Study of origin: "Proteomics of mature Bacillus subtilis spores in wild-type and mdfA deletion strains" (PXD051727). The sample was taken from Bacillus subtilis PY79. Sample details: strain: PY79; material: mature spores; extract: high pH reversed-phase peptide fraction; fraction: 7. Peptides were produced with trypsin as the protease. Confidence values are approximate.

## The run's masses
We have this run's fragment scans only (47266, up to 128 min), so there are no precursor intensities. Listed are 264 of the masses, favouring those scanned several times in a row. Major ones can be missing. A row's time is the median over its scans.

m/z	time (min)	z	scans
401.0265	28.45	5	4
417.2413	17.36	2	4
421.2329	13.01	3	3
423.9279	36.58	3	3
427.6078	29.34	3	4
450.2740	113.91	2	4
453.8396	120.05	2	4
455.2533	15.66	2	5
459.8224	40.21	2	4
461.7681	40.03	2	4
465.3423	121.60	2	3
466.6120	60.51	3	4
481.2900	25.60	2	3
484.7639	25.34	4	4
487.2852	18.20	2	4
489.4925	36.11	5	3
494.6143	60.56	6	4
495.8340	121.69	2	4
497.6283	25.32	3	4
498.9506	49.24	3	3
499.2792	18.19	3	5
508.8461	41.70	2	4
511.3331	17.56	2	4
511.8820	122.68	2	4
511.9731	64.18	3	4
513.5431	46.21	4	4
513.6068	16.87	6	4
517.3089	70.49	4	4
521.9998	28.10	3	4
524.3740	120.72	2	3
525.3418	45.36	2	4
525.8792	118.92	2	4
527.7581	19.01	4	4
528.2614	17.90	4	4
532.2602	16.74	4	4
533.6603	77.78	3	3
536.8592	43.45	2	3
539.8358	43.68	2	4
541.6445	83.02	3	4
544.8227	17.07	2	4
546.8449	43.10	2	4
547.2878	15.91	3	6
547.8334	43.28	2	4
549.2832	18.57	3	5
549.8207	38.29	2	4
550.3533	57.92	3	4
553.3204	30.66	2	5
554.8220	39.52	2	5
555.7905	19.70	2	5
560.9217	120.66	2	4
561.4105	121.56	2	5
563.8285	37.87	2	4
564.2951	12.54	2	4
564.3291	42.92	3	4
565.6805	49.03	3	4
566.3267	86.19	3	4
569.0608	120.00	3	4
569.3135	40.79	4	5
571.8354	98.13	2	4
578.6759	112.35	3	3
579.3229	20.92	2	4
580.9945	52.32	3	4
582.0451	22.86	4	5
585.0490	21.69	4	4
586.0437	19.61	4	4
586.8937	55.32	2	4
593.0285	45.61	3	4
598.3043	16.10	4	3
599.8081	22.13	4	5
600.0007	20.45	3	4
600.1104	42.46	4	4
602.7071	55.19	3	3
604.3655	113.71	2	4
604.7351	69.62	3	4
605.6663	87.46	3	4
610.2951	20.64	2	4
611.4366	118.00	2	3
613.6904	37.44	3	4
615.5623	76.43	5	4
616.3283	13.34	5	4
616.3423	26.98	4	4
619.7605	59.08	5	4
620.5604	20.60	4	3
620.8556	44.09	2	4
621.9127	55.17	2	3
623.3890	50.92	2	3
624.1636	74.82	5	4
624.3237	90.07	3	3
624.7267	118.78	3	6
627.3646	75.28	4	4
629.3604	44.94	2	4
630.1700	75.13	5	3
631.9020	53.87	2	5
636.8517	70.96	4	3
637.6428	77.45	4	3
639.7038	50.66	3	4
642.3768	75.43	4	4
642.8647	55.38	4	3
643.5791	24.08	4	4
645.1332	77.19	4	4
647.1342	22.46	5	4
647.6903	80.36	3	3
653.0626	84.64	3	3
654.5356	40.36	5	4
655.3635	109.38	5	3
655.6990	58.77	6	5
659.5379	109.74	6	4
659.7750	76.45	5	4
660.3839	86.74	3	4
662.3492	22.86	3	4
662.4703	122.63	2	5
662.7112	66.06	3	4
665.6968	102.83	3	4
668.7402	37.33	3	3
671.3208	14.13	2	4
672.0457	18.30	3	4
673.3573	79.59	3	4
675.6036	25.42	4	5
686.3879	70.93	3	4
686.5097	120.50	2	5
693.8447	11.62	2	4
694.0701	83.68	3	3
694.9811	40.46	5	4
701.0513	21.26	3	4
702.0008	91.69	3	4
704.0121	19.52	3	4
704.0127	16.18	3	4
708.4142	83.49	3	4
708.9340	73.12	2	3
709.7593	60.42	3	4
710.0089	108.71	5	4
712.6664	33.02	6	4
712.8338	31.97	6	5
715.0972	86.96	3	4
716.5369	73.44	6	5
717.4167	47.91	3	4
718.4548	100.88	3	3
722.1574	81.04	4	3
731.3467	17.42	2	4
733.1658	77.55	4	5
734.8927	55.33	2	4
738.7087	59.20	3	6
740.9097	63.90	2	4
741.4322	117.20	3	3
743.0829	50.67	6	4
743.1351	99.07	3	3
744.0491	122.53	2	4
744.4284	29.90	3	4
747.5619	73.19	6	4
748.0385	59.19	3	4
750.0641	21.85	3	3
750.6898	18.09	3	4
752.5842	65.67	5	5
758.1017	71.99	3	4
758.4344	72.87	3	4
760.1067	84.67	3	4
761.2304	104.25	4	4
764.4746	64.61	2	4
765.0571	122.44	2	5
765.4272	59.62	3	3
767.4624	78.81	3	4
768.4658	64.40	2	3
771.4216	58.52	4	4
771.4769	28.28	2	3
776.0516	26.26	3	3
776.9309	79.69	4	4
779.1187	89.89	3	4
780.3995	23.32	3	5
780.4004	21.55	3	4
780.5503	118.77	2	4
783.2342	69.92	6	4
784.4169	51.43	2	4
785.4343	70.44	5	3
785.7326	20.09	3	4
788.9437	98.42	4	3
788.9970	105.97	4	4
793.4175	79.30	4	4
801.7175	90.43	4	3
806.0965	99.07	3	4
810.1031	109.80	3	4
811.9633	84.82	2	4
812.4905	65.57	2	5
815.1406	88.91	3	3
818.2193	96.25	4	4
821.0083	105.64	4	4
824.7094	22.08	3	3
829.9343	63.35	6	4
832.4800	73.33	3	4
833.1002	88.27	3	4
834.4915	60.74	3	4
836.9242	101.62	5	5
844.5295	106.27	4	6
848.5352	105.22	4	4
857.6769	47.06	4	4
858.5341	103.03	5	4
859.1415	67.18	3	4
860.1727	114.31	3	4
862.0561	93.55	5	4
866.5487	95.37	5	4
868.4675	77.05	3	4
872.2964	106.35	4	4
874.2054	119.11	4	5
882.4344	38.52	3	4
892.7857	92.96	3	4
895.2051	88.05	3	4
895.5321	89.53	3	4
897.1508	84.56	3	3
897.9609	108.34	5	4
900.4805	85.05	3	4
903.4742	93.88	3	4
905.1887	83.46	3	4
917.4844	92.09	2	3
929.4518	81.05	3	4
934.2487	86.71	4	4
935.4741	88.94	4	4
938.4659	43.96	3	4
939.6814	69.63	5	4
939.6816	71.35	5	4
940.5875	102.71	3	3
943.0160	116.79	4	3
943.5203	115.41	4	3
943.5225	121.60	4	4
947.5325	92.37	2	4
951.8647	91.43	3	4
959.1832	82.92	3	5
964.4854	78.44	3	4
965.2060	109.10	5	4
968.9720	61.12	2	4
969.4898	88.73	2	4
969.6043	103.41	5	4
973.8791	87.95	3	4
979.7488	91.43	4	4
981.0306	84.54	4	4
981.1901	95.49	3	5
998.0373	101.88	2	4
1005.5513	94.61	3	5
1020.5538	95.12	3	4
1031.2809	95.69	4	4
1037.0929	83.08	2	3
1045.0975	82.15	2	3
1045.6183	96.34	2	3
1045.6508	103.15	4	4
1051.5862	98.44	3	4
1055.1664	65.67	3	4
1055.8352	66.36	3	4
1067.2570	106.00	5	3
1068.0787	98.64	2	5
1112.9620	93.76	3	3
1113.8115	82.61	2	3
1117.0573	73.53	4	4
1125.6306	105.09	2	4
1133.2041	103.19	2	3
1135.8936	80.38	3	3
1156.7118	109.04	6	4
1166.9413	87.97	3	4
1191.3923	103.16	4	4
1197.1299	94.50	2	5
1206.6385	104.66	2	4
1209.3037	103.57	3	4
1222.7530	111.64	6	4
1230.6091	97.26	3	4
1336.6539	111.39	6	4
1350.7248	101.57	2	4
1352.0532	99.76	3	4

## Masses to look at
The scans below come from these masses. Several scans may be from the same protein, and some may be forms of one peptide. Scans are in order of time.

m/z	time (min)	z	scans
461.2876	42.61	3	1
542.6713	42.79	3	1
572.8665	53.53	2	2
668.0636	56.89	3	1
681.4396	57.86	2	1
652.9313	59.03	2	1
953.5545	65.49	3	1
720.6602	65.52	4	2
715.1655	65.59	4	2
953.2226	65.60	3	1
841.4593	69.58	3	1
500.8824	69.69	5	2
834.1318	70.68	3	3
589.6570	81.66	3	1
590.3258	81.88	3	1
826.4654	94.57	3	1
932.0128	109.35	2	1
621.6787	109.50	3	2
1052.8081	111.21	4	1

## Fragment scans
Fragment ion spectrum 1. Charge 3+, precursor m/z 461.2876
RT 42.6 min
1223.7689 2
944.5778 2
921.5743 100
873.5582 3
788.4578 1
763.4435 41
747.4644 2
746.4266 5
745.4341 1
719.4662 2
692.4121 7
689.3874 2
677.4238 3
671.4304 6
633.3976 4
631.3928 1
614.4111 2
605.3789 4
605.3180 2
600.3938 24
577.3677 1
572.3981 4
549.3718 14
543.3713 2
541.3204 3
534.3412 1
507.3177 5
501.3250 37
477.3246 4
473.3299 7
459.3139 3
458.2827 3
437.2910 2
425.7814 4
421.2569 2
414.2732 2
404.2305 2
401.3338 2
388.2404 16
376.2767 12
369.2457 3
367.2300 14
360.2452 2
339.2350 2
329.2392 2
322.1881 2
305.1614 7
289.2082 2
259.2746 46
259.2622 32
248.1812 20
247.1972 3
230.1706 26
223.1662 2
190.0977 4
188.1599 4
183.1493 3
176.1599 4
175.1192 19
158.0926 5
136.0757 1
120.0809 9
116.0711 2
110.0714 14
Ion assignments: y1 = 376.28 | y2 = 507.32 | y4 = 677.42 | b1 = 367.23 | b3 = 577.37 | y5-NH3 = 788.46 | a1 = 339.24 | a3 = 549.37 | immonium H = 110.07 | cleaved tag = 230.17
Candidate sequences: {"[+229.1629]-HPIQGLMK[+229.1629]": 0.65}
Source protein: Uncharacterized spore protein YtfJ (ytfJ, O34806), if the peptide is right

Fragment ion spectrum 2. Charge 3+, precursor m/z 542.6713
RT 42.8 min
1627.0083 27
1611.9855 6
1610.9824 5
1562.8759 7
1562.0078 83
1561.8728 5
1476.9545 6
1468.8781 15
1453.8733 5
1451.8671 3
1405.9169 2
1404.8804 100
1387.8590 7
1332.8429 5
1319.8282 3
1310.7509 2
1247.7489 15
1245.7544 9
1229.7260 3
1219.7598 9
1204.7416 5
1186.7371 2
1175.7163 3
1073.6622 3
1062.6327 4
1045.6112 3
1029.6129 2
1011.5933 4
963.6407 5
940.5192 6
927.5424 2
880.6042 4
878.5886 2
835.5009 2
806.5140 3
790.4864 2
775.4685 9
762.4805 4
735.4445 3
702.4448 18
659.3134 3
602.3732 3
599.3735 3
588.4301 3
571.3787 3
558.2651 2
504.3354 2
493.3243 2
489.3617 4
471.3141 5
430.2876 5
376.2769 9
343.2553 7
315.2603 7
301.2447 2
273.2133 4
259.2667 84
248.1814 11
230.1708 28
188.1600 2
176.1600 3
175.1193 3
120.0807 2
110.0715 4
Ion assignments: y1 = 376.28 | y3 = 880.60 | b1 = 343.26 | b2 = 471.31 | b3 = 599.37 | y4-CH4SO = 963.64 | y6-CH4SO = 1219.76 | b6-CH4SO = 1186.74 | a1 = 315.26 | a3 = 571.38 | immonium F = 120.08 | cleaved tag = 230.17
Candidate sequences: {"[+229.1629]-IQQM[+15.9949]FK[+229.1629]K[+229.1629]": 0.90}
Source protein: Uncharacterized spore protein YtfJ (ytfJ, O34806)

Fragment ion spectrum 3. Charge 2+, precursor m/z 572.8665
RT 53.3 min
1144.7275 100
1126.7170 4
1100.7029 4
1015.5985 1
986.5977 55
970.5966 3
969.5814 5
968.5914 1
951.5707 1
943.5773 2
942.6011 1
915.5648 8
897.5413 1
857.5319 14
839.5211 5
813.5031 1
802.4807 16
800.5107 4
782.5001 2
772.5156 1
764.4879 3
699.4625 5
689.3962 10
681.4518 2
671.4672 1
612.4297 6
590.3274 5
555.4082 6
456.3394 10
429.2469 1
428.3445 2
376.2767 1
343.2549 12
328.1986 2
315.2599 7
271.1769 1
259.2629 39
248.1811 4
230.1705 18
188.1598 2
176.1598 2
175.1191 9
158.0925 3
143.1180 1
Ion assignments: y1 = 175.12 | y6 = 590.33 | y7 = 689.40 | y8 = 802.48 | b1 = 343.25 | b2 = 456.34 | b3 = 555.41 | b4 = 612.43 | b5 = 699.46 | b6 = 800.51 | b7 = 857.53 | y1-NH3 = 158.09 | y2-NH3 = 271.18 | y3-NH3 = 328.20 | y4-NH3 = 429.25 | b5-H2O = 681.45 | b6-H2O = 782.50 | b7-H2O = 839.52 | a1 = 315.26 | a2 = 428.34 | a5 = 671.47 | a6 = 772.52 | parent = 1144.73 | cleaved tag = 230.17
Candidate sequences: {"[+229.1629]-LIVGSTGIR": 0.99}
Source protein: Uncharacterized spore protein YtfJ (ytfJ, O34806)

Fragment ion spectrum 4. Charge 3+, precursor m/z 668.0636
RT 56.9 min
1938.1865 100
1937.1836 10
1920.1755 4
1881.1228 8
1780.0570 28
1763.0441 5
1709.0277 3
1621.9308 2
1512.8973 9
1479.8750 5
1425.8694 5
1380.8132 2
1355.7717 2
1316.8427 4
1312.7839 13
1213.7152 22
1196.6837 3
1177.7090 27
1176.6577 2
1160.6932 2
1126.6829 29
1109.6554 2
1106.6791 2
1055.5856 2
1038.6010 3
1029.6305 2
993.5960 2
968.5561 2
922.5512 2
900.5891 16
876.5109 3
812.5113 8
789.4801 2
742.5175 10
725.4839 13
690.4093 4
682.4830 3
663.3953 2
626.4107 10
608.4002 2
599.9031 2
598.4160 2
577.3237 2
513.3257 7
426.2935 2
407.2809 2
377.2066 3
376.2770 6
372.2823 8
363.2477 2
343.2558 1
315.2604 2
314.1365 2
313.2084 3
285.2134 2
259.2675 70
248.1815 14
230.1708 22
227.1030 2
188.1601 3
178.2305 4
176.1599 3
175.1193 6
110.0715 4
Ion assignments: y1 = 175.12 | y4 = 742.52 | y5++ = 407.28 | y6 = 900.59 | y7 = 1029.63 | y8 = 1126.68 | y9 = 1213.72 | y10 = 1312.78 | y11 = 1425.87 | y12 = 1512.90 | b1 = 377.21 | b3 = 577.32 | b4 = 690.41 | b5 = 789.48 | b6 = 876.51 | y4-NH3 = 725.48 | y4-NH3++ = 363.25 | y8-NH3 = 1109.66 | y9-NH3 = 1196.68 | b2-CH4SO = 426.29 | b3-CH4SO = 513.33 | b4-CH4SO = 626.41 | b6-CH4SO = 812.51 | b8-CH4SO = 1038.60 | int. SPE = 314.14 | cleaved tag = 230.17
Candidate sequences: {"[+229.1629]-M[+15.9949]ISIVSPESAPIK[+229.1629]R": 0.99}
Source protein: Extracellular matrix regulatory protein A (remA, Q7WY72)

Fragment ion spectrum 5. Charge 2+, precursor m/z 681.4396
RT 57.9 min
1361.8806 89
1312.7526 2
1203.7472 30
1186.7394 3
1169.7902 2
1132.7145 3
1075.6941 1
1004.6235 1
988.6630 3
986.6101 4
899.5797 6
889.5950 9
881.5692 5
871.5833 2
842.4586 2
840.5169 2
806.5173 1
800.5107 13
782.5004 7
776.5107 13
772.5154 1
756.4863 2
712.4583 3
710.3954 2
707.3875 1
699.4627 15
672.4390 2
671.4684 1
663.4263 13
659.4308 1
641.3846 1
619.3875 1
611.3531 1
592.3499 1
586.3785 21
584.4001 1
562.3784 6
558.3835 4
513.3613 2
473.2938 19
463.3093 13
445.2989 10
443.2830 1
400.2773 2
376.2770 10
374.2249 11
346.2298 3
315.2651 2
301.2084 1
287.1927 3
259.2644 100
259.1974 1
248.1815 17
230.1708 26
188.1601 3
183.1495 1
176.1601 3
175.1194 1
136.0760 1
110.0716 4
Ion assignments: y1 = 376.28 | y2 = 463.31 | y3 = 562.38 | y4 = 663.43 | y5 = 776.51 | y6 = 889.60 | y6++ = 445.30 | y7 = 988.66 | y8 = 1075.69 | b1 = 287.19 | b2 = 374.22 | b3 = 473.29 | b4 = 586.38 | b5 = 699.46 | b6 = 800.51 | b7 = 899.58 | b8 = 986.61 | y6-H2O = 871.58 | b6-H2O = 782.50 | b7-H2O = 881.57 | a1 = 259.20 | a2 = 346.23 | a4 = 558.38 | a5 = 671.47 | a6 = 772.52 | parent-H2O++ = 672.44 | parent = 1361.88 | cleaved tag = 230.17
Candidate sequences: {"[+229.1629]-GSVILTVSK[+229.1629]": 0.99}
Source protein: Uncharacterized spore protein YtfJ (ytfJ, O34806)

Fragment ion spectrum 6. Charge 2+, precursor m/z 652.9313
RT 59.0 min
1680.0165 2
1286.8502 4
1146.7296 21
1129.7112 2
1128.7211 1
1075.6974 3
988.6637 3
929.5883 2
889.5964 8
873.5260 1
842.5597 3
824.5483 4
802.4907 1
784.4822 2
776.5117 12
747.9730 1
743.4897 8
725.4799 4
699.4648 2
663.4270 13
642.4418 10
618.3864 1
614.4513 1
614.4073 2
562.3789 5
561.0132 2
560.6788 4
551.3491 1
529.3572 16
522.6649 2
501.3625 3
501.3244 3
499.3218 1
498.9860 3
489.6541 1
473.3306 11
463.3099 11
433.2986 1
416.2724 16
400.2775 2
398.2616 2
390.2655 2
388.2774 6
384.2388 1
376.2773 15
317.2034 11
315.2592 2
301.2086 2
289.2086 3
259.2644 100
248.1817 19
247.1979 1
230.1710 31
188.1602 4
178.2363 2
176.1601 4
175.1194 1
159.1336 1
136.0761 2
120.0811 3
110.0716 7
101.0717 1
Relative to scan 5, the neutral mass is about 57.02 Da lighter. The peaks in common include scan 5's y1, y2, y3, y4, y5, y6 and y7. Shifted by that mass: scan 5's b2 to 317.20 (b1 here), b3 to 416.27 (b2 here), b4 to 529.36 (b3 here), b5 to 642.44 (b4 here), b6 to 743.49 (b5 here).
Ion assignments: y1 = 376.28 | y2 = 463.31 | y3 = 562.38 | y4 = 663.43 | y5 = 776.51 | y6 = 889.60 | y7 = 988.66 | b1 = 317.20 | b2 = 416.27 | b3 = 529.36 | b4 = 642.44 | b5 = 743.49 | b6 = 842.56 | b7 = 929.59 | b2-H2O = 398.26 | b5-H2O = 725.48 | b6-H2O = 824.55 | a1 = 289.21 | a2 = 388.28 | a3 = 501.36 | a4 = 614.45 | cleaved tag = 230.17
Candidate sequences: {"[+229.1629]-SVILTVSK[+229.1629]": 0.99}
Source protein: Uncharacterized spore protein YtfJ (ytfJ, O34806)

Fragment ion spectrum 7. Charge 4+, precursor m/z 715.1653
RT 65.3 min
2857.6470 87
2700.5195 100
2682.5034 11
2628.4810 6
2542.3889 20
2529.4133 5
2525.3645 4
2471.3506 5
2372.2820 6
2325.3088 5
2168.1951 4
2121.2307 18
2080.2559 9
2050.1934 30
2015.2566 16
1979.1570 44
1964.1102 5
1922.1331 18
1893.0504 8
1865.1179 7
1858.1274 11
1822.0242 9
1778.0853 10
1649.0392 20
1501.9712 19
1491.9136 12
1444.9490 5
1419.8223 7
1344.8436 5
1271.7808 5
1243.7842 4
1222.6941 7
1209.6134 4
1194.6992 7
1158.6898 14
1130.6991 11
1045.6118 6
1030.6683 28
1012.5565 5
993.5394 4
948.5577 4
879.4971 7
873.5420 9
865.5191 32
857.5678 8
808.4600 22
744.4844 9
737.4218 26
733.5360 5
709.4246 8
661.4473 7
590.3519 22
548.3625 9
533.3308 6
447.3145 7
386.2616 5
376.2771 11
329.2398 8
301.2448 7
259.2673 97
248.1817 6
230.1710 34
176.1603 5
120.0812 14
Ion assignments: y1 = 376.28 | y2 = 733.54 | y5 = 1030.67 | y7 = 1444.95 | y8 = 1501.97 | y9 = 1649.04 | y10 = 1778.09 | y11 = 1865.12 | y12 = 1922.13 | y13 = 1979.16 | y14 = 2050.19 | y15 = 2121.23 | y17 = 2325.31 | y19 = 2529.41 | b1 = 329.24 | b2 = 386.26 | b3 = 533.33 | b4 = 590.35 | b5 = 737.42 | b6 = 808.46 | b7 = 879.50 | b9 = 993.54 | b11 = 1209.61 | a1 = 301.24 | a5 = 709.42 | parent = 2857.65 | immonium F = 120.08 | cleaved tag = 230.17
Candidate sequences: {"[+229.1629]-VGFGFAAGGSEFGGK[+229.1629]PAEK[+229.1629]K[+229.1629]": 0.99}
Source protein: Uncharacterized spore protein YtfJ (ytfJ, O34806)

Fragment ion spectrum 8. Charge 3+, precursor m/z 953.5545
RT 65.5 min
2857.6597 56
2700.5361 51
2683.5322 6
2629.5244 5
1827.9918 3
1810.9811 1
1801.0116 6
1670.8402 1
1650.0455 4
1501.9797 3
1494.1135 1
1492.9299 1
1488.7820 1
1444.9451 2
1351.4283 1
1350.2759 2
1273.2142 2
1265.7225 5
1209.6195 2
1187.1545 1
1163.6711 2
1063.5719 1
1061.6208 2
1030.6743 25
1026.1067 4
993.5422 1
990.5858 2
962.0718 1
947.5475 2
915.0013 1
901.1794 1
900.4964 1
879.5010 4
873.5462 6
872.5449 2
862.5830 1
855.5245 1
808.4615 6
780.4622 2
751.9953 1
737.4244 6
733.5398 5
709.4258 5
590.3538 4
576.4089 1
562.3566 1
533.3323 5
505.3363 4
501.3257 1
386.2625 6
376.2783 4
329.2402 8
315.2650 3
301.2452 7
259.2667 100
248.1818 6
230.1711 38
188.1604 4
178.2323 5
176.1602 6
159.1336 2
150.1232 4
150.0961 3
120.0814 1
Ion assignments: y1 = 376.28 | y2 = 733.54 | y3 = 862.58 | y5 = 1030.67 | y7 = 1444.95 | y8 = 1501.98 | b1 = 329.24 | b2 = 386.26 | b3 = 533.33 | b4 = 590.35 | b5 = 737.42 | b6 = 808.46 | b7 = 879.50 | b9 = 993.54 | b11 = 1209.62 | b15 = 1827.99 | b15-NH3 = 1810.98 | a1 = 301.25 | a3 = 505.34 | a4 = 562.36 | a5 = 709.43 | a6 = 780.46 | parent-NH3+++ = 947.55 | parent = 2857.66 | immonium F = 120.08 | cleaved tag = 230.17
Candidate sequences: {"[+229.1629]-VGFGFAAGGSEFGGK[+229.1629]PAEK[+229.1629]K[+229.1629] picked at isotope +1": 0.99}
Source protein: Uncharacterized spore protein YtfJ (ytfJ, O34806)

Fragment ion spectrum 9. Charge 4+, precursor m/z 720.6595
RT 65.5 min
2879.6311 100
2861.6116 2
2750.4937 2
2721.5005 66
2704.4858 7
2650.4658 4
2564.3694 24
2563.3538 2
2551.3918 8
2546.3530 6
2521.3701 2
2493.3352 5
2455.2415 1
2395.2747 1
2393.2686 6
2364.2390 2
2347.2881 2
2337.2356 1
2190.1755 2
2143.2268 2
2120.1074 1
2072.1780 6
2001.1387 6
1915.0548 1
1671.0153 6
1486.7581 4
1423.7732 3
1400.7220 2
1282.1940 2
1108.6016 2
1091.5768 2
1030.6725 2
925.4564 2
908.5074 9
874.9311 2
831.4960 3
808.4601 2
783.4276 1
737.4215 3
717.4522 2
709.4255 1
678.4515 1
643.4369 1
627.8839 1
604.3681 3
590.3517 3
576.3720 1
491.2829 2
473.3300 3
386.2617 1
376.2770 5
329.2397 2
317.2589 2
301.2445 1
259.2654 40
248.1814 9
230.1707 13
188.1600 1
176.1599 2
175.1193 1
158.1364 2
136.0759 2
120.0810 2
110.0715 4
Ion assignments: y1 = 376.28 | y9 = 1671.02 | y13 = 2001.14 | y14 = 2072.18 | y15 = 2143.23 | y17 = 2347.29 | y19 = 2551.39 | b1 = 329.24 | b2 = 386.26 | b4 = 590.35 | b5 = 737.42 | b6 = 808.46 | a1 = 301.24 | a5 = 709.43 | parent = 2879.63 | immonium F = 120.08 | cleaved tag = 230.17
Candidate sequences: {"[+229.1629]-VGFGFAAGGSEFGGK[+229.1629]PAEK[+229.1629]K[+229.1629] with a sodium ion in place of a proton (+21.982 Da) (unlocalised)": 0.40}
Source protein: Uncharacterized spore protein YtfJ (ytfJ, O34806), if the peptide is right

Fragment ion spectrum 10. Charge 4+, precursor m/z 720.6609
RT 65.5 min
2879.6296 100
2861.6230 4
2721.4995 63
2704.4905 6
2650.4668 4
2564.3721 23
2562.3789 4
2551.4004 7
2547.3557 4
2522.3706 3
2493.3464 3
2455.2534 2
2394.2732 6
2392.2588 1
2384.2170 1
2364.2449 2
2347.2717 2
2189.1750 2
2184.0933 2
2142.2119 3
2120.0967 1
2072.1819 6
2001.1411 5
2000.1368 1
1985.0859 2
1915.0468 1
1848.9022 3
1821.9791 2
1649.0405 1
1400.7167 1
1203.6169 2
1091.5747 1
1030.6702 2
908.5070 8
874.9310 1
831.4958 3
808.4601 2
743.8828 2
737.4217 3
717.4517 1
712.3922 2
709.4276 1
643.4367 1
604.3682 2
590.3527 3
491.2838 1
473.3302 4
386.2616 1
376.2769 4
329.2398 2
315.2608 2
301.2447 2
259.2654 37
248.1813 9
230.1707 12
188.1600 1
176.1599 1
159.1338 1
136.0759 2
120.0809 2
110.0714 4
Ion assignments: y1 = 376.28 | y5 = 1030.67 | y9 = 1649.04 | y13 = 2001.14 | y14 = 2072.18 | y19 = 2551.40 | b1 = 329.24 | b2 = 386.26 | b4 = 590.35 | b5 = 737.42 | b6 = 808.46 | a1 = 301.24 | a5 = 709.43 | parent = 2879.63 | immonium F = 120.08 | cleaved tag = 230.17
Candidate sequences: {"[+229.1629]-VGFGFAAGGSEFGGK[+229.1629]PAEK[+229.1629]K[+229.1629], carrying a sodium ion in place of a proton (+21.982 Da) at an undetermined site": 0.40}
Source protein: Uncharacterized spore protein YtfJ (ytfJ, O34806), if the peptide is right

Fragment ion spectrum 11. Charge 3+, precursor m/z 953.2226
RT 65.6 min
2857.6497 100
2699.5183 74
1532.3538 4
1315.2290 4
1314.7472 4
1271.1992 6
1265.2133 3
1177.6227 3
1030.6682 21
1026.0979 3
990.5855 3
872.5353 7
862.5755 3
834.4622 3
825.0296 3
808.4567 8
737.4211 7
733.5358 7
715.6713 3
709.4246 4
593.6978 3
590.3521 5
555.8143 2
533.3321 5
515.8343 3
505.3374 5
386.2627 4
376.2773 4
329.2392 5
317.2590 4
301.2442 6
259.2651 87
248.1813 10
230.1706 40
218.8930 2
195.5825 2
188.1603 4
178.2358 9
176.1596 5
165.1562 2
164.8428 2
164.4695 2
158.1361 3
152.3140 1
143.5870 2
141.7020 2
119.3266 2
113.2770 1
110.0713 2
Same neutral mass as scan 7, at another charge and at about the same time. The peaks in common include that scan's b2, b3, b4, b5, b6, y1, y2 and y5.
Ion assignments: y1 = 376.28 | y2 = 733.54 | y3 = 862.58 | y5 = 1030.67 | y5++ = 515.83 | y9++ = 825.03 | y19++ = 1265.21 | b1 = 329.24 | b2 = 386.26 | b3 = 533.33 | b4 = 590.35 | b5 = 737.42 | b6 = 808.46 | a1 = 301.24 | a3 = 505.34 | a5 = 709.42 | parent = 2857.65 | cleaved tag = 230.17
Candidate sequences: {"[+229.1629]-VGFGFAAGGSEFGGK[+229.1629]PAEK[+229.1629]K[+229.1629]": 0.90}
Source protein: Uncharacterized spore protein YtfJ (ytfJ, O34806)

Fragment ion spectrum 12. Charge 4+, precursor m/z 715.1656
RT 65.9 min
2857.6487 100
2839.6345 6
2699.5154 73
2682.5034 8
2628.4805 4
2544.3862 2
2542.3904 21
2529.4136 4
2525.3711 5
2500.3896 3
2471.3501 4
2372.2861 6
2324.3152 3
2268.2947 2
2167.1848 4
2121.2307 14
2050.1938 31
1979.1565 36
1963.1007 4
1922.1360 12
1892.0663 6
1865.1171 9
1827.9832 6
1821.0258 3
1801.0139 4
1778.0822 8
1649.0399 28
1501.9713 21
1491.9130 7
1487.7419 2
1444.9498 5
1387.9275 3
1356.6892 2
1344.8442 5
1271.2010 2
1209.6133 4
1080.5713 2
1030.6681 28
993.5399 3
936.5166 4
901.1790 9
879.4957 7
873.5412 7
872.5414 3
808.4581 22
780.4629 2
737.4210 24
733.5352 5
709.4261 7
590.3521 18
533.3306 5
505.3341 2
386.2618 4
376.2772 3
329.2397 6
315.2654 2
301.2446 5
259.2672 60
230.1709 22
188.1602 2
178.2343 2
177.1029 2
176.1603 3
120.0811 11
Same precursor as scan 7. Shared peaks include scan 7's y9, y10, y11, y12, y13, y14, y15 and y19.
Ion assignments: y1 = 376.28 | y2 = 733.54 | y5 = 1030.67 | y6 = 1387.93 | y7 = 1444.95 | y8 = 1501.97 | y9 = 1649.04 | y10 = 1778.08 | y11 = 1865.12 | y12 = 1922.14 | y13 = 1979.16 | y14 = 2050.19 | y15 = 2121.23 | y16 = 2268.29 | y19 = 2529.41 | b1 = 329.24 | b2 = 386.26 | b3 = 533.33 | b4 = 590.35 | b5 = 737.42 | b6 = 808.46 | b7 = 879.50 | b8 = 936.52 | b9 = 993.54 | b10 = 1080.57 | b11 = 1209.61 | b12 = 1356.69 | b15 = 1827.98 | a1 = 301.24 | a3 = 505.33 | a5 = 709.43 | a6 = 780.46 | parent = 2857.65 | immonium F = 120.08 | cleaved tag = 230.17
Candidate sequences: {"[+229.1629]-VGFGFAAGGSEFGGK[+229.1629]PAEK[+229.1629]K[+229.1629]": 0.99}
Source protein: Uncharacterized spore protein YtfJ (ytfJ, O34806)

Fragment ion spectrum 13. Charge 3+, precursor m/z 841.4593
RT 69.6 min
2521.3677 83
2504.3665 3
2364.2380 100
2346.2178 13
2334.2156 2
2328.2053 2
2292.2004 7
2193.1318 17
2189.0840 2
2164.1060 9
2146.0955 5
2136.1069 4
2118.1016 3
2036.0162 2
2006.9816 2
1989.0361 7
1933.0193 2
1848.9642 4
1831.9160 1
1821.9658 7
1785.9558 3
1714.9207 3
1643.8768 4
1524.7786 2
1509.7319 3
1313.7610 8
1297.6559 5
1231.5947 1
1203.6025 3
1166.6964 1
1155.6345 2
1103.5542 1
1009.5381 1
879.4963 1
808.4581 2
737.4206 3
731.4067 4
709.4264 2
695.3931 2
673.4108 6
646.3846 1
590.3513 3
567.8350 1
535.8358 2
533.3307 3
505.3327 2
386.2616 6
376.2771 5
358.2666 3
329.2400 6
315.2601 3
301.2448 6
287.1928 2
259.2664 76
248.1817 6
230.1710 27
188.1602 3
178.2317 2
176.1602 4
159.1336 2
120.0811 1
Ion assignments: y1 = 376.28 | y4 = 673.41 | y12 = 1643.88 | y13 = 1714.92 | y14 = 1785.96 | y15 = 1933.02 | b1 = 329.24 | b2 = 386.26 | b3 = 533.33 | b4 = 590.35 | b5 = 737.42 | b6 = 808.46 | b7 = 879.50 | b11 = 1231.59 | b17++ = 1009.54 | y6-NH3++ = 535.84 | a1 = 301.24 | a2 = 358.27 | a3 = 505.33 | a5 = 709.43 | a11 = 1203.60 | immonium F = 120.08 | cleaved tag = 230.17
Candidate sequences: {"[+229.1629]-VGFGFAAGGSEFGGK[+229.1629]PAEK[+229.1629] plus a sodium ion in place of a proton (+21.982 Da), site not determined": 0.40}
Source protein: Uncharacterized spore protein YtfJ (ytfJ, O34806), if the peptide is right

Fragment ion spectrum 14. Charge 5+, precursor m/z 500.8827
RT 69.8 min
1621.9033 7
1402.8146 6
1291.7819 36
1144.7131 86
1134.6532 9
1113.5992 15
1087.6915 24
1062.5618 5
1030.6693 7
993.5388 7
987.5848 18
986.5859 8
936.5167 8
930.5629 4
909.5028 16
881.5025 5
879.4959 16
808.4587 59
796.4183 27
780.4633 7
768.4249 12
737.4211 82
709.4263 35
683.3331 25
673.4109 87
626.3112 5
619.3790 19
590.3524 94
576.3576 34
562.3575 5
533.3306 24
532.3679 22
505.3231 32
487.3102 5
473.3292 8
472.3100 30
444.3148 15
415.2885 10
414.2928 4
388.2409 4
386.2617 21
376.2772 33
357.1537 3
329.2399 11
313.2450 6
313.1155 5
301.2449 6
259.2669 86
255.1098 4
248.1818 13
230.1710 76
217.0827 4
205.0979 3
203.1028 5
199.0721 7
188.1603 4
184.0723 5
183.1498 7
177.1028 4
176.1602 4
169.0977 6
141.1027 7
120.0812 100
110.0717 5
Against scan 7, this peptide measures about 357.25 Da lighter. The peaks in common include scan 7's b2, b3, b4, b5, b6, b7, b9 and y1. Moved by the same mass: scan 7's y5 to 673.41 (y4 here), y7 to 1087.69 (y6 here), y8 to 1144.71 (y7 here), y9 to 1291.78 (y8 here), y13 to 1621.90 (y12 here).
Ion assignments: y1 = 376.28 | y2 = 505.32 | y3 = 576.36 | y4 = 673.41 | y5 = 1030.67 | y6 = 1087.69 | y7 = 1144.71 | y8 = 1291.78 | y12 = 1621.90 | b1 = 329.24 | b2 = 386.26 | b3 = 533.33 | b4 = 590.35 | b5 = 737.42 | b6 = 808.46 | b7 = 879.50 | b8 = 936.52 | b9 = 993.54 | y2-H2O = 487.31 | y9-H2O = 1402.81 | b10-H2O = 1062.56 | a1 = 301.24 | a4 = 562.36 | a5 = 709.43 | a6 = 780.46 | int. PA-CO = 141.10 | int. PA = 169.10 | int. GF-CO = 177.10 | int. SE-H2O = 199.07 | int. GF = 205.10 | int. SE = 217.08 | int. GK[+229.1629] = 415.29 | int. GGK[+229.1629] = 472.31 | int. FGGK[+229.1629] = 619.38 | immonium F = 120.08 | cleaved tag = 230.17
Candidate sequences: {"[+229.1629]-VGFGFAAGGSEFGGK[+229.1629]PAEK[+229.1629]": 0.99}
Source protein: Uncharacterized spore protein YtfJ (ytfJ, O34806)

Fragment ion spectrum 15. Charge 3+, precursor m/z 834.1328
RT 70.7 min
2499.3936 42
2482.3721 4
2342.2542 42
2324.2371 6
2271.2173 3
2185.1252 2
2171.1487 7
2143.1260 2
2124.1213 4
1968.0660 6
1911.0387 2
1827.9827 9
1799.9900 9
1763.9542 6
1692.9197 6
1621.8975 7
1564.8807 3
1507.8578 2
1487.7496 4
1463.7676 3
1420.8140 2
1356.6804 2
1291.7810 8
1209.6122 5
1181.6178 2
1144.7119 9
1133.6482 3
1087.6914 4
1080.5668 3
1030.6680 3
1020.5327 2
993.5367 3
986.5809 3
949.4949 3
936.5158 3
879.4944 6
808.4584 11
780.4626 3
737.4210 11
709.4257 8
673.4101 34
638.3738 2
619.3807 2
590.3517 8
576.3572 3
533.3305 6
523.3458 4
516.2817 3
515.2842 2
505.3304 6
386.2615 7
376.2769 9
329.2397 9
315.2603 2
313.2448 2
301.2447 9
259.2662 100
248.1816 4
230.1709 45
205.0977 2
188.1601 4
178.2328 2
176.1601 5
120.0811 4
Same neutral mass as scan 14, in a different charge state. The peaks in common include scan 14's y1, y3, y4, y5, y6, y7, y8 and y12.
Ion assignments: y1 = 376.28 | y3 = 576.36 | y4 = 673.41 | y5 = 1030.67 | y6 = 1087.69 | y7 = 1144.71 | y8 = 1291.78 | y9 = 1420.81 | y10 = 1507.86 | y11 = 1564.88 | y12 = 1621.90 | y15 = 1911.04 | y16 = 1968.07 | b1 = 329.24 | b2 = 386.26 | b3 = 533.33 | b4 = 590.35 | b5 = 737.42 | b6 = 808.46 | b7 = 879.49 | b8 = 936.52 | b9 = 993.54 | b10 = 1080.57 | b11 = 1209.61 | b12 = 1356.68 | b15 = 1827.98 | a1 = 301.24 | a3 = 505.33 | a5 = 709.43 | a6 = 780.46 | a11 = 1181.62 | a15 = 1799.99 | int. FGGK[+229.1629] = 619.38 | immonium F = 120.08 | cleaved tag = 230.17
Candidate sequences: {"[+229.1629]-VGFGFAAGGSEFGGK[+229.1629]PAEK[+229.1629]": 0.99}
Source protein: Uncharacterized spore protein YtfJ (ytfJ, O34806)

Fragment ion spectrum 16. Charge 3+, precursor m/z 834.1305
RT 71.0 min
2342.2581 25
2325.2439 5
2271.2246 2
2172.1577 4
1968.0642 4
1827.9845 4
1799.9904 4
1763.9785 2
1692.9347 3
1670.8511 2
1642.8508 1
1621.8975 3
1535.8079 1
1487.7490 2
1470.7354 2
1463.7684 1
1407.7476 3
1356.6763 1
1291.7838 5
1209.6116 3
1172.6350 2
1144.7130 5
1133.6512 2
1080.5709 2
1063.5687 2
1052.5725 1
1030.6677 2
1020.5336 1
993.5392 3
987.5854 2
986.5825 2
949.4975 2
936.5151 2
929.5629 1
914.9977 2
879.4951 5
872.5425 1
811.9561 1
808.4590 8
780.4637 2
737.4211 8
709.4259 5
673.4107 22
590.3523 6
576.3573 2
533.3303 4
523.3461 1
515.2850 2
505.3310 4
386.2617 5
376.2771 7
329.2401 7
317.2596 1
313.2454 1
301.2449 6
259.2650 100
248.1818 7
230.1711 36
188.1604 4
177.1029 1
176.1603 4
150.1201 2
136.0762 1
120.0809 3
Same precursor as scan 15 and at about the same time. The peaks in common include that scan's y1, y3, y4, y5, y7, y8, y12 and y16.
Ion assignments: y1 = 376.28 | y3 = 576.36 | y4 = 673.41 | y5 = 1030.67 | y7 = 1144.71 | y8 = 1291.78 | y12 = 1621.90 | y13 = 1692.93 | y14 = 1763.98 | y16 = 1968.06 | y18 = 2172.16 | b1 = 329.24 | b2 = 386.26 | b3 = 533.33 | b4 = 590.35 | b5 = 737.42 | b6 = 808.46 | b7 = 879.50 | b8 = 936.52 | b9 = 993.54 | b10 = 1080.57 | b11 = 1209.61 | b12 = 1356.68 | b14 = 1470.74 | b15 = 1827.98 | a1 = 301.24 | a3 = 505.33 | a5 = 709.43 | a6 = 780.46 | a10 = 1052.57 | a15 = 1799.99 | immonium F = 120.08 | cleaved tag = 230.17
Candidate sequences: {"[+229.1629]-VGFGFAAGGSEFGGK[+229.1629]PAEK[+229.1629]": 0.99}
Source protein: Uncharacterized spore protein YtfJ (ytfJ, O34806)

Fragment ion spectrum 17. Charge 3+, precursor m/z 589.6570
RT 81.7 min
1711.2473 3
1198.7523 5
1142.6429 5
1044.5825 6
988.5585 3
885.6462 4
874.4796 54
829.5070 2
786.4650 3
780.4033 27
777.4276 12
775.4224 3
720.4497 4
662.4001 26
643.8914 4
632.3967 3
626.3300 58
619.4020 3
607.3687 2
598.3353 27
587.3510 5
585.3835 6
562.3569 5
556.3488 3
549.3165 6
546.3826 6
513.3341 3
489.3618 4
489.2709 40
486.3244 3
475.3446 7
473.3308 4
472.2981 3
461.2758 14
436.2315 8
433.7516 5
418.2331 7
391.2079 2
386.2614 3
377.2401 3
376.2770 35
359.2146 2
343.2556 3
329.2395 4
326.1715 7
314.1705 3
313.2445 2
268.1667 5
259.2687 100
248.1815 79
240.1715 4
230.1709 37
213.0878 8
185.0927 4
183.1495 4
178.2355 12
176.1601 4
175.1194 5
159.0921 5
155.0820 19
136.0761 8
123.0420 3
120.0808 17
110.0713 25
Ion assignments: y1 = 175.12 | y4 = 436.23 | y5 = 549.32 | y6 = 662.40 | y7 = 777.43 | y8 = 874.48 | y10 = 1044.58 | b2 = 418.23 | b3 = 489.27 | b4 = 626.33 | b6 = 780.40 | a3 = 461.28 | a4 = 598.34 | int. PGL = 268.17 | int. LPD = 326.17 | immonium H = 110.07 | immonium F = 120.08 | cleaved tag = 230.17
Candidate sequences: {"[+229.1629]-MGAHPGLPDLLGFGR": 0.99}
Source protein: 5-oxoprolinase subunit A (pxpA, P42963)

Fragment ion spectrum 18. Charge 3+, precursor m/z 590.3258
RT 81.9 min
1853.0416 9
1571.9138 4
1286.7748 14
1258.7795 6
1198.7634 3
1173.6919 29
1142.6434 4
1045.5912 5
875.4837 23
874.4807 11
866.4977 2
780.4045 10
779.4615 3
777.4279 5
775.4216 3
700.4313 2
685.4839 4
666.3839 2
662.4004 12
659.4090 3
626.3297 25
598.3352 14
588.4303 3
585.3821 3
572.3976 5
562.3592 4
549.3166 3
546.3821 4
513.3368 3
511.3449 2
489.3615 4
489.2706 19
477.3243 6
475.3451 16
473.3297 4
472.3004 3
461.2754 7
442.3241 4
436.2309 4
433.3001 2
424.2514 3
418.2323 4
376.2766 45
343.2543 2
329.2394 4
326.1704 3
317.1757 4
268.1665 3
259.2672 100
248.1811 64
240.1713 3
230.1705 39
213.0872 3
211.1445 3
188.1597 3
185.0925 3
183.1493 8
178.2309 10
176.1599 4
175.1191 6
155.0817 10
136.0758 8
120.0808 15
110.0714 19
Ion assignments: y1 = 175.12 | y4 = 436.23 | y5 = 549.32 | y6 = 662.40 | y7 = 777.43 | y8 = 874.48 | b2 = 418.23 | b3 = 489.27 | b4 = 626.33 | b6 = 780.40 | b7-H2O = 875.48 | a3 = 461.28 | a4 = 598.34 | int. PGL = 268.17 | int. LPD = 326.17 | immonium H = 110.07 | immonium F = 120.08 | cleaved tag = 230.17
Candidate sequences: {"[+229.1629]-MGAHPGLPDLLGFGR picked at isotope +2": 0.99}
Source protein: 5-oxoprolinase subunit A (pxpA, P42963)

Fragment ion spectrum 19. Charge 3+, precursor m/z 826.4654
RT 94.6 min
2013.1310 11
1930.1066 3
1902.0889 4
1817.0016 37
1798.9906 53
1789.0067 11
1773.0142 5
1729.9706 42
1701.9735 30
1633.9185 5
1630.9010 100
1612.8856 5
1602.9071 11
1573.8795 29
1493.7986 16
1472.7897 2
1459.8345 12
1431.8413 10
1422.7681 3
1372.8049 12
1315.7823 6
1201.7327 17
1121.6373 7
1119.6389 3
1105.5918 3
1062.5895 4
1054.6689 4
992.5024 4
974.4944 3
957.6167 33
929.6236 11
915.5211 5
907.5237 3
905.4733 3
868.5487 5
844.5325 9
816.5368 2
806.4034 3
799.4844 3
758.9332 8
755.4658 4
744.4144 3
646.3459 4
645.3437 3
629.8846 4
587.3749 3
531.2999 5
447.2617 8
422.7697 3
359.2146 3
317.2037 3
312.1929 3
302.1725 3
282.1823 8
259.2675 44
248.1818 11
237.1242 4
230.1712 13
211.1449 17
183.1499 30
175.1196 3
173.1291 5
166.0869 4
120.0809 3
Ion assignments: y1 = 166.09 | y2 = 237.12 | y4 = 447.26 | y12 = 1105.59 | b1 = 359.21 | b3 = 844.53 | b3++ = 422.77 | b4 = 957.62 | b5 = 1054.67 | b6 = 1201.73 | b7++ = 629.88 | b8 = 1315.78 | b9 = 1372.80 | b10 = 1459.83 | b11++ = 758.93 | b12 = 1573.88 | b13 = 1630.90 | b14 = 1729.97 | b15 = 1817.00 | b13-H2O = 1612.89 | b15-H2O = 1798.99 | b17-H2O = 2013.13 | a3 = 816.54 | a4 = 929.62 | a10 = 1431.84 | a13 = 1602.91 | a14 = 1701.97 | a15 = 1789.01 | int. LP-CO = 183.15 | int. LP = 211.14 | int. PIA = 282.18 | int. SIT = 302.17 | int. ITP = 312.19 | immonium F = 120.08 | cleaved tag = 230.17
Candidate sequences: {"[+229.1629]-EQK[+229.1629]LPFGGGSGGGVSITPIAF": 0.99}
Source protein: Uncharacterized spore protein YtfJ (ytfJ, O34806)

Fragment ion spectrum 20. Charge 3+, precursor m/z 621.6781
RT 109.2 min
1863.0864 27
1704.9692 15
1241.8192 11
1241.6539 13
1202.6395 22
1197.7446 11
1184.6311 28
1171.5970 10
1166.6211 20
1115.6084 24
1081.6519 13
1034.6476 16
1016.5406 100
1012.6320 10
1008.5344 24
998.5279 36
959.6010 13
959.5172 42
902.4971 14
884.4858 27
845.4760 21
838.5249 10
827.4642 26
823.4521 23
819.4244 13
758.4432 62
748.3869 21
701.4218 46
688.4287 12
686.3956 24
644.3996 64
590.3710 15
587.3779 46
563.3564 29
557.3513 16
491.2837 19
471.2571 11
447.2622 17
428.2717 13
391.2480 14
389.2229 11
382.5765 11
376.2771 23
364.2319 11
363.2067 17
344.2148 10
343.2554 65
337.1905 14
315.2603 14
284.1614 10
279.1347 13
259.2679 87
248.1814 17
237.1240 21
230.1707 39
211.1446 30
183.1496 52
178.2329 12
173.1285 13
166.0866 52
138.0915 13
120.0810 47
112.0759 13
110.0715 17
Relative to scan 19, this peptide measures about 614.36 Da lighter. Recurring here: scan 19's y1, y2 and y4. Shifted by that mass: scan 19's b4 to 343.26 (b1 here), b6 to 587.38 (b3 here), b8 to 701.42 (b5 here), b9 to 758.44 (b6 here), b10 to 845.48 (b7 here).
Ion assignments: y1 = 166.09 | y2 = 237.12 | y4 = 447.26 | b1 = 343.26 | b3 = 587.38 | b4 = 644.40 | b5 = 701.42 | b6 = 758.44 | b7 = 845.48 | b8 = 902.50 | b9 = 959.52 | b10 = 1016.54 | b11 = 1115.61 | b12 = 1202.64 | b7-H2O = 827.46 | b8-H2O = 884.49 | b10-H2O = 998.53 | b12-H2O = 1184.63 | a1 = 315.26 | int. PI-CO = 183.15 | int. PI = 211.14 | immonium F = 120.08 | cleaved tag = 230.17
Candidate sequences: {"[+229.1629]-LPFGGGSGGGVSITPIAF": 0.99}
Source protein: Uncharacterized spore protein YtfJ (ytfJ, O34806)

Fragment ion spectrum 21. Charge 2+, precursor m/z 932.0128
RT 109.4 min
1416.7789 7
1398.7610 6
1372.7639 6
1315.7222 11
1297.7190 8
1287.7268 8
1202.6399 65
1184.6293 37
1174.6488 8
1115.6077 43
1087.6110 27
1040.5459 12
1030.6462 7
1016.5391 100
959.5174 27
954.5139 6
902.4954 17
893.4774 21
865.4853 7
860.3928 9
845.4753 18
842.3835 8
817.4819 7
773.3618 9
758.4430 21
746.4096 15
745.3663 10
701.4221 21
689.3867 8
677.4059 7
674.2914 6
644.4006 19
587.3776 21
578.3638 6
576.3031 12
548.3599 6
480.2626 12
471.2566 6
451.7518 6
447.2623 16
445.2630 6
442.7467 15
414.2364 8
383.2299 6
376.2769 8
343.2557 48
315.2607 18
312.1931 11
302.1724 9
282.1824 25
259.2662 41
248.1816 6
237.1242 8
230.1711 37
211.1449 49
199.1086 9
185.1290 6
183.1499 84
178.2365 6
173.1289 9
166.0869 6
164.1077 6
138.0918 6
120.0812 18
The same neutral mass as scan 20, at another charge and at about the same time. Recurring here: that scan's b8, b9, b10, b11, b12, y1, y2 and y4.
Ion assignments: y1 = 166.09 | y2 = 237.12 | y4 = 447.26 | b1 = 343.26 | b3 = 587.38 | b4 = 644.40 | b5 = 701.42 | b6 = 758.44 | b7 = 845.48 | b8 = 902.50 | b9 = 959.52 | b10 = 1016.54 | b11 = 1115.61 | b12 = 1202.64 | b13 = 1315.72 | b14 = 1416.78 | b12-H2O = 1184.63 | b13-H2O = 1297.72 | b14-H2O = 1398.76 | a1 = 315.26 | a7 = 817.48 | a11 = 1087.61 | a12 = 1174.65 | a13 = 1287.73 | int. PI-CO = 183.15 | int. IA = 185.13 | int. TP = 199.11 | int. PI = 211.14 | int. PIA = 282.18 | int. SIT = 302.17 | int. ITP = 312.19 | int. TPIA = 383.23 | immonium F = 120.08 | cleaved tag = 230.17
Candidate sequences: {"[+229.1629]-LPFGGGSGGGVSITPIAF": 0.99}
Source protein: Uncharacterized spore protein YtfJ (ytfJ, O34806)

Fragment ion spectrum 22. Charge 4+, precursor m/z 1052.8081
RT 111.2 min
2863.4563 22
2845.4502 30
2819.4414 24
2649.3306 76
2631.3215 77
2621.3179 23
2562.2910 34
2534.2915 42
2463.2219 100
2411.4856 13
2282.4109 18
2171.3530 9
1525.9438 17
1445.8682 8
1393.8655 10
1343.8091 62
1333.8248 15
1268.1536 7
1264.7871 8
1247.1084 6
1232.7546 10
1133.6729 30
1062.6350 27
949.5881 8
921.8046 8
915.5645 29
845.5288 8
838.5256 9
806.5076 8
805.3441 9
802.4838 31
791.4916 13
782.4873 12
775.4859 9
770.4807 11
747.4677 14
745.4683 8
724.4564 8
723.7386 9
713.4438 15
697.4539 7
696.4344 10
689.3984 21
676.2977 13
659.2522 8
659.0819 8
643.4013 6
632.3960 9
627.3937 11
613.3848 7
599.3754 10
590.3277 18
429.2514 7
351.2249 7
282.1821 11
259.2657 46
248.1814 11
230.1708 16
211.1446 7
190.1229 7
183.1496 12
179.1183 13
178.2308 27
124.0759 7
Ion assignments: y6 = 590.33 | y7 = 689.40 | y8 = 802.48 | y9 = 915.56 | y10 = 1062.64 | y11 = 1133.67 | y13 = 1343.81 | b4 = 676.30 | b5 = 805.34 | b20 = 2463.22 | b21 = 2562.29 | b22 = 2649.33 | b24 = 2863.46 | y4-NH3 = 429.25 | b22-H2O = 2631.32 | b24-H2O = 2845.45 | a21 = 2534.29 | a22 = 2621.32 | int. LP-CO = 183.15 | int. LP = 211.14 | int. PIA = 282.18 | cleaved tag = 230.17
Candidate sequences: {"[+229.1629]-SEDDETREQK[+229.1629]LPFGGGSGGGVSITPIAFLIVGSTGIR picked at isotope +2": 0.75, "[+229.1629]-SEDDETREQ[+0.9840]K[+229.1629]LPFGGGSGGGVSITPIAFLIVGSTGIR picked at isotope +1": 0.15}
Source protein: Uncharacterized spore protein YtfJ (ytfJ, O34806)

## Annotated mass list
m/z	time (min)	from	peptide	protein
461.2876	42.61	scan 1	[+229.1629]-HPIQGLMK[+229.1629] (uncertain)	ytfJ, if the peptide is right
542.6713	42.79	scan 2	[+229.1629]-IQQM[+15.9949]FK[+229.1629]K[+229.1629]	ytfJ
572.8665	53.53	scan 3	[+229.1629]-LIVGSTGIR	ytfJ
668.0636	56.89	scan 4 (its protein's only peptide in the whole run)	[+229.1629]-M[+15.9949]ISIVSPESAPIK[+229.1629]R	remA (rests on one peptide)
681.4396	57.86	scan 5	[+229.1629]-GSVILTVSK[+229.1629]	ytfJ
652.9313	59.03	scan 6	[+229.1629]-SVILTVSK[+229.1629]	ytfJ
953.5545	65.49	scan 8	[+229.1629]-VGFGFAAGGSEFGGK[+229.1629]PAEK[+229.1629]K[+229.1629] picked at isotope +1	ytfJ
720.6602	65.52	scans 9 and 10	[+229.1629]-VGFGFAAGGSEFGGK[+229.1629]PAEK[+229.1629]K[+229.1629] with a sodium ion in place of a proton (+21.982 Da) (unlocalised) (only a guess)	ytfJ, if the peptide is right
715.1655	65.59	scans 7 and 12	[+229.1629]-VGFGFAAGGSEFGGK[+229.1629]PAEK[+229.1629]K[+229.1629]	ytfJ
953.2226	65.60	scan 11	[+229.1629]-VGFGFAAGGSEFGGK[+229.1629]PAEK[+229.1629]K[+229.1629]	ytfJ
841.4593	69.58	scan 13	[+229.1629]-VGFGFAAGGSEFGGK[+229.1629]PAEK[+229.1629] + a sodium ion in place of a proton (+21.982 Da) (site open) (only a guess)	ytfJ, if the peptide is right
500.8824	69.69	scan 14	[+229.1629]-VGFGFAAGGSEFGGK[+229.1629]PAEK[+229.1629]	ytfJ
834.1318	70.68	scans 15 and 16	[+229.1629]-VGFGFAAGGSEFGGK[+229.1629]PAEK[+229.1629]	ytfJ
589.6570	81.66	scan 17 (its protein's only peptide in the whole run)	[+229.1629]-MGAHPGLPDLLGFGR	pxpA (rests on one peptide)
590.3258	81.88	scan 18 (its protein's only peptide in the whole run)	[+229.1629]-MGAHPGLPDLLGFGR picked at isotope +2	pxpA (rests on one peptide)
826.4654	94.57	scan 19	[+229.1629]-EQK[+229.1629]LPFGGGSGGGVSITPIAF	ytfJ
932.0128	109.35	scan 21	[+229.1629]-LPFGGGSGGGVSITPIAF	ytfJ
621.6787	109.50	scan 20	[+229.1629]-LPFGGGSGGGVSITPIAF	ytfJ
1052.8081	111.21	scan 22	[+229.1629]-SEDDETREQK[+229.1629]LPFGGGSGGGVSITPIAFLIVGSTGIR picked at isotope +2 (uncertain)	ytfJ

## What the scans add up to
- Scans 2, 3, 5, 6, 7, 8, 11, 12, 14, 15, 16, 19, 20, 21 and 22: 9 peptides of Uncharacterized spore protein YtfJ (ytfJ, O34806). These scans cover residues 36-101 and 126-132 of its 151 residues. Scans 1, 9, 10 and 13 may belong here too.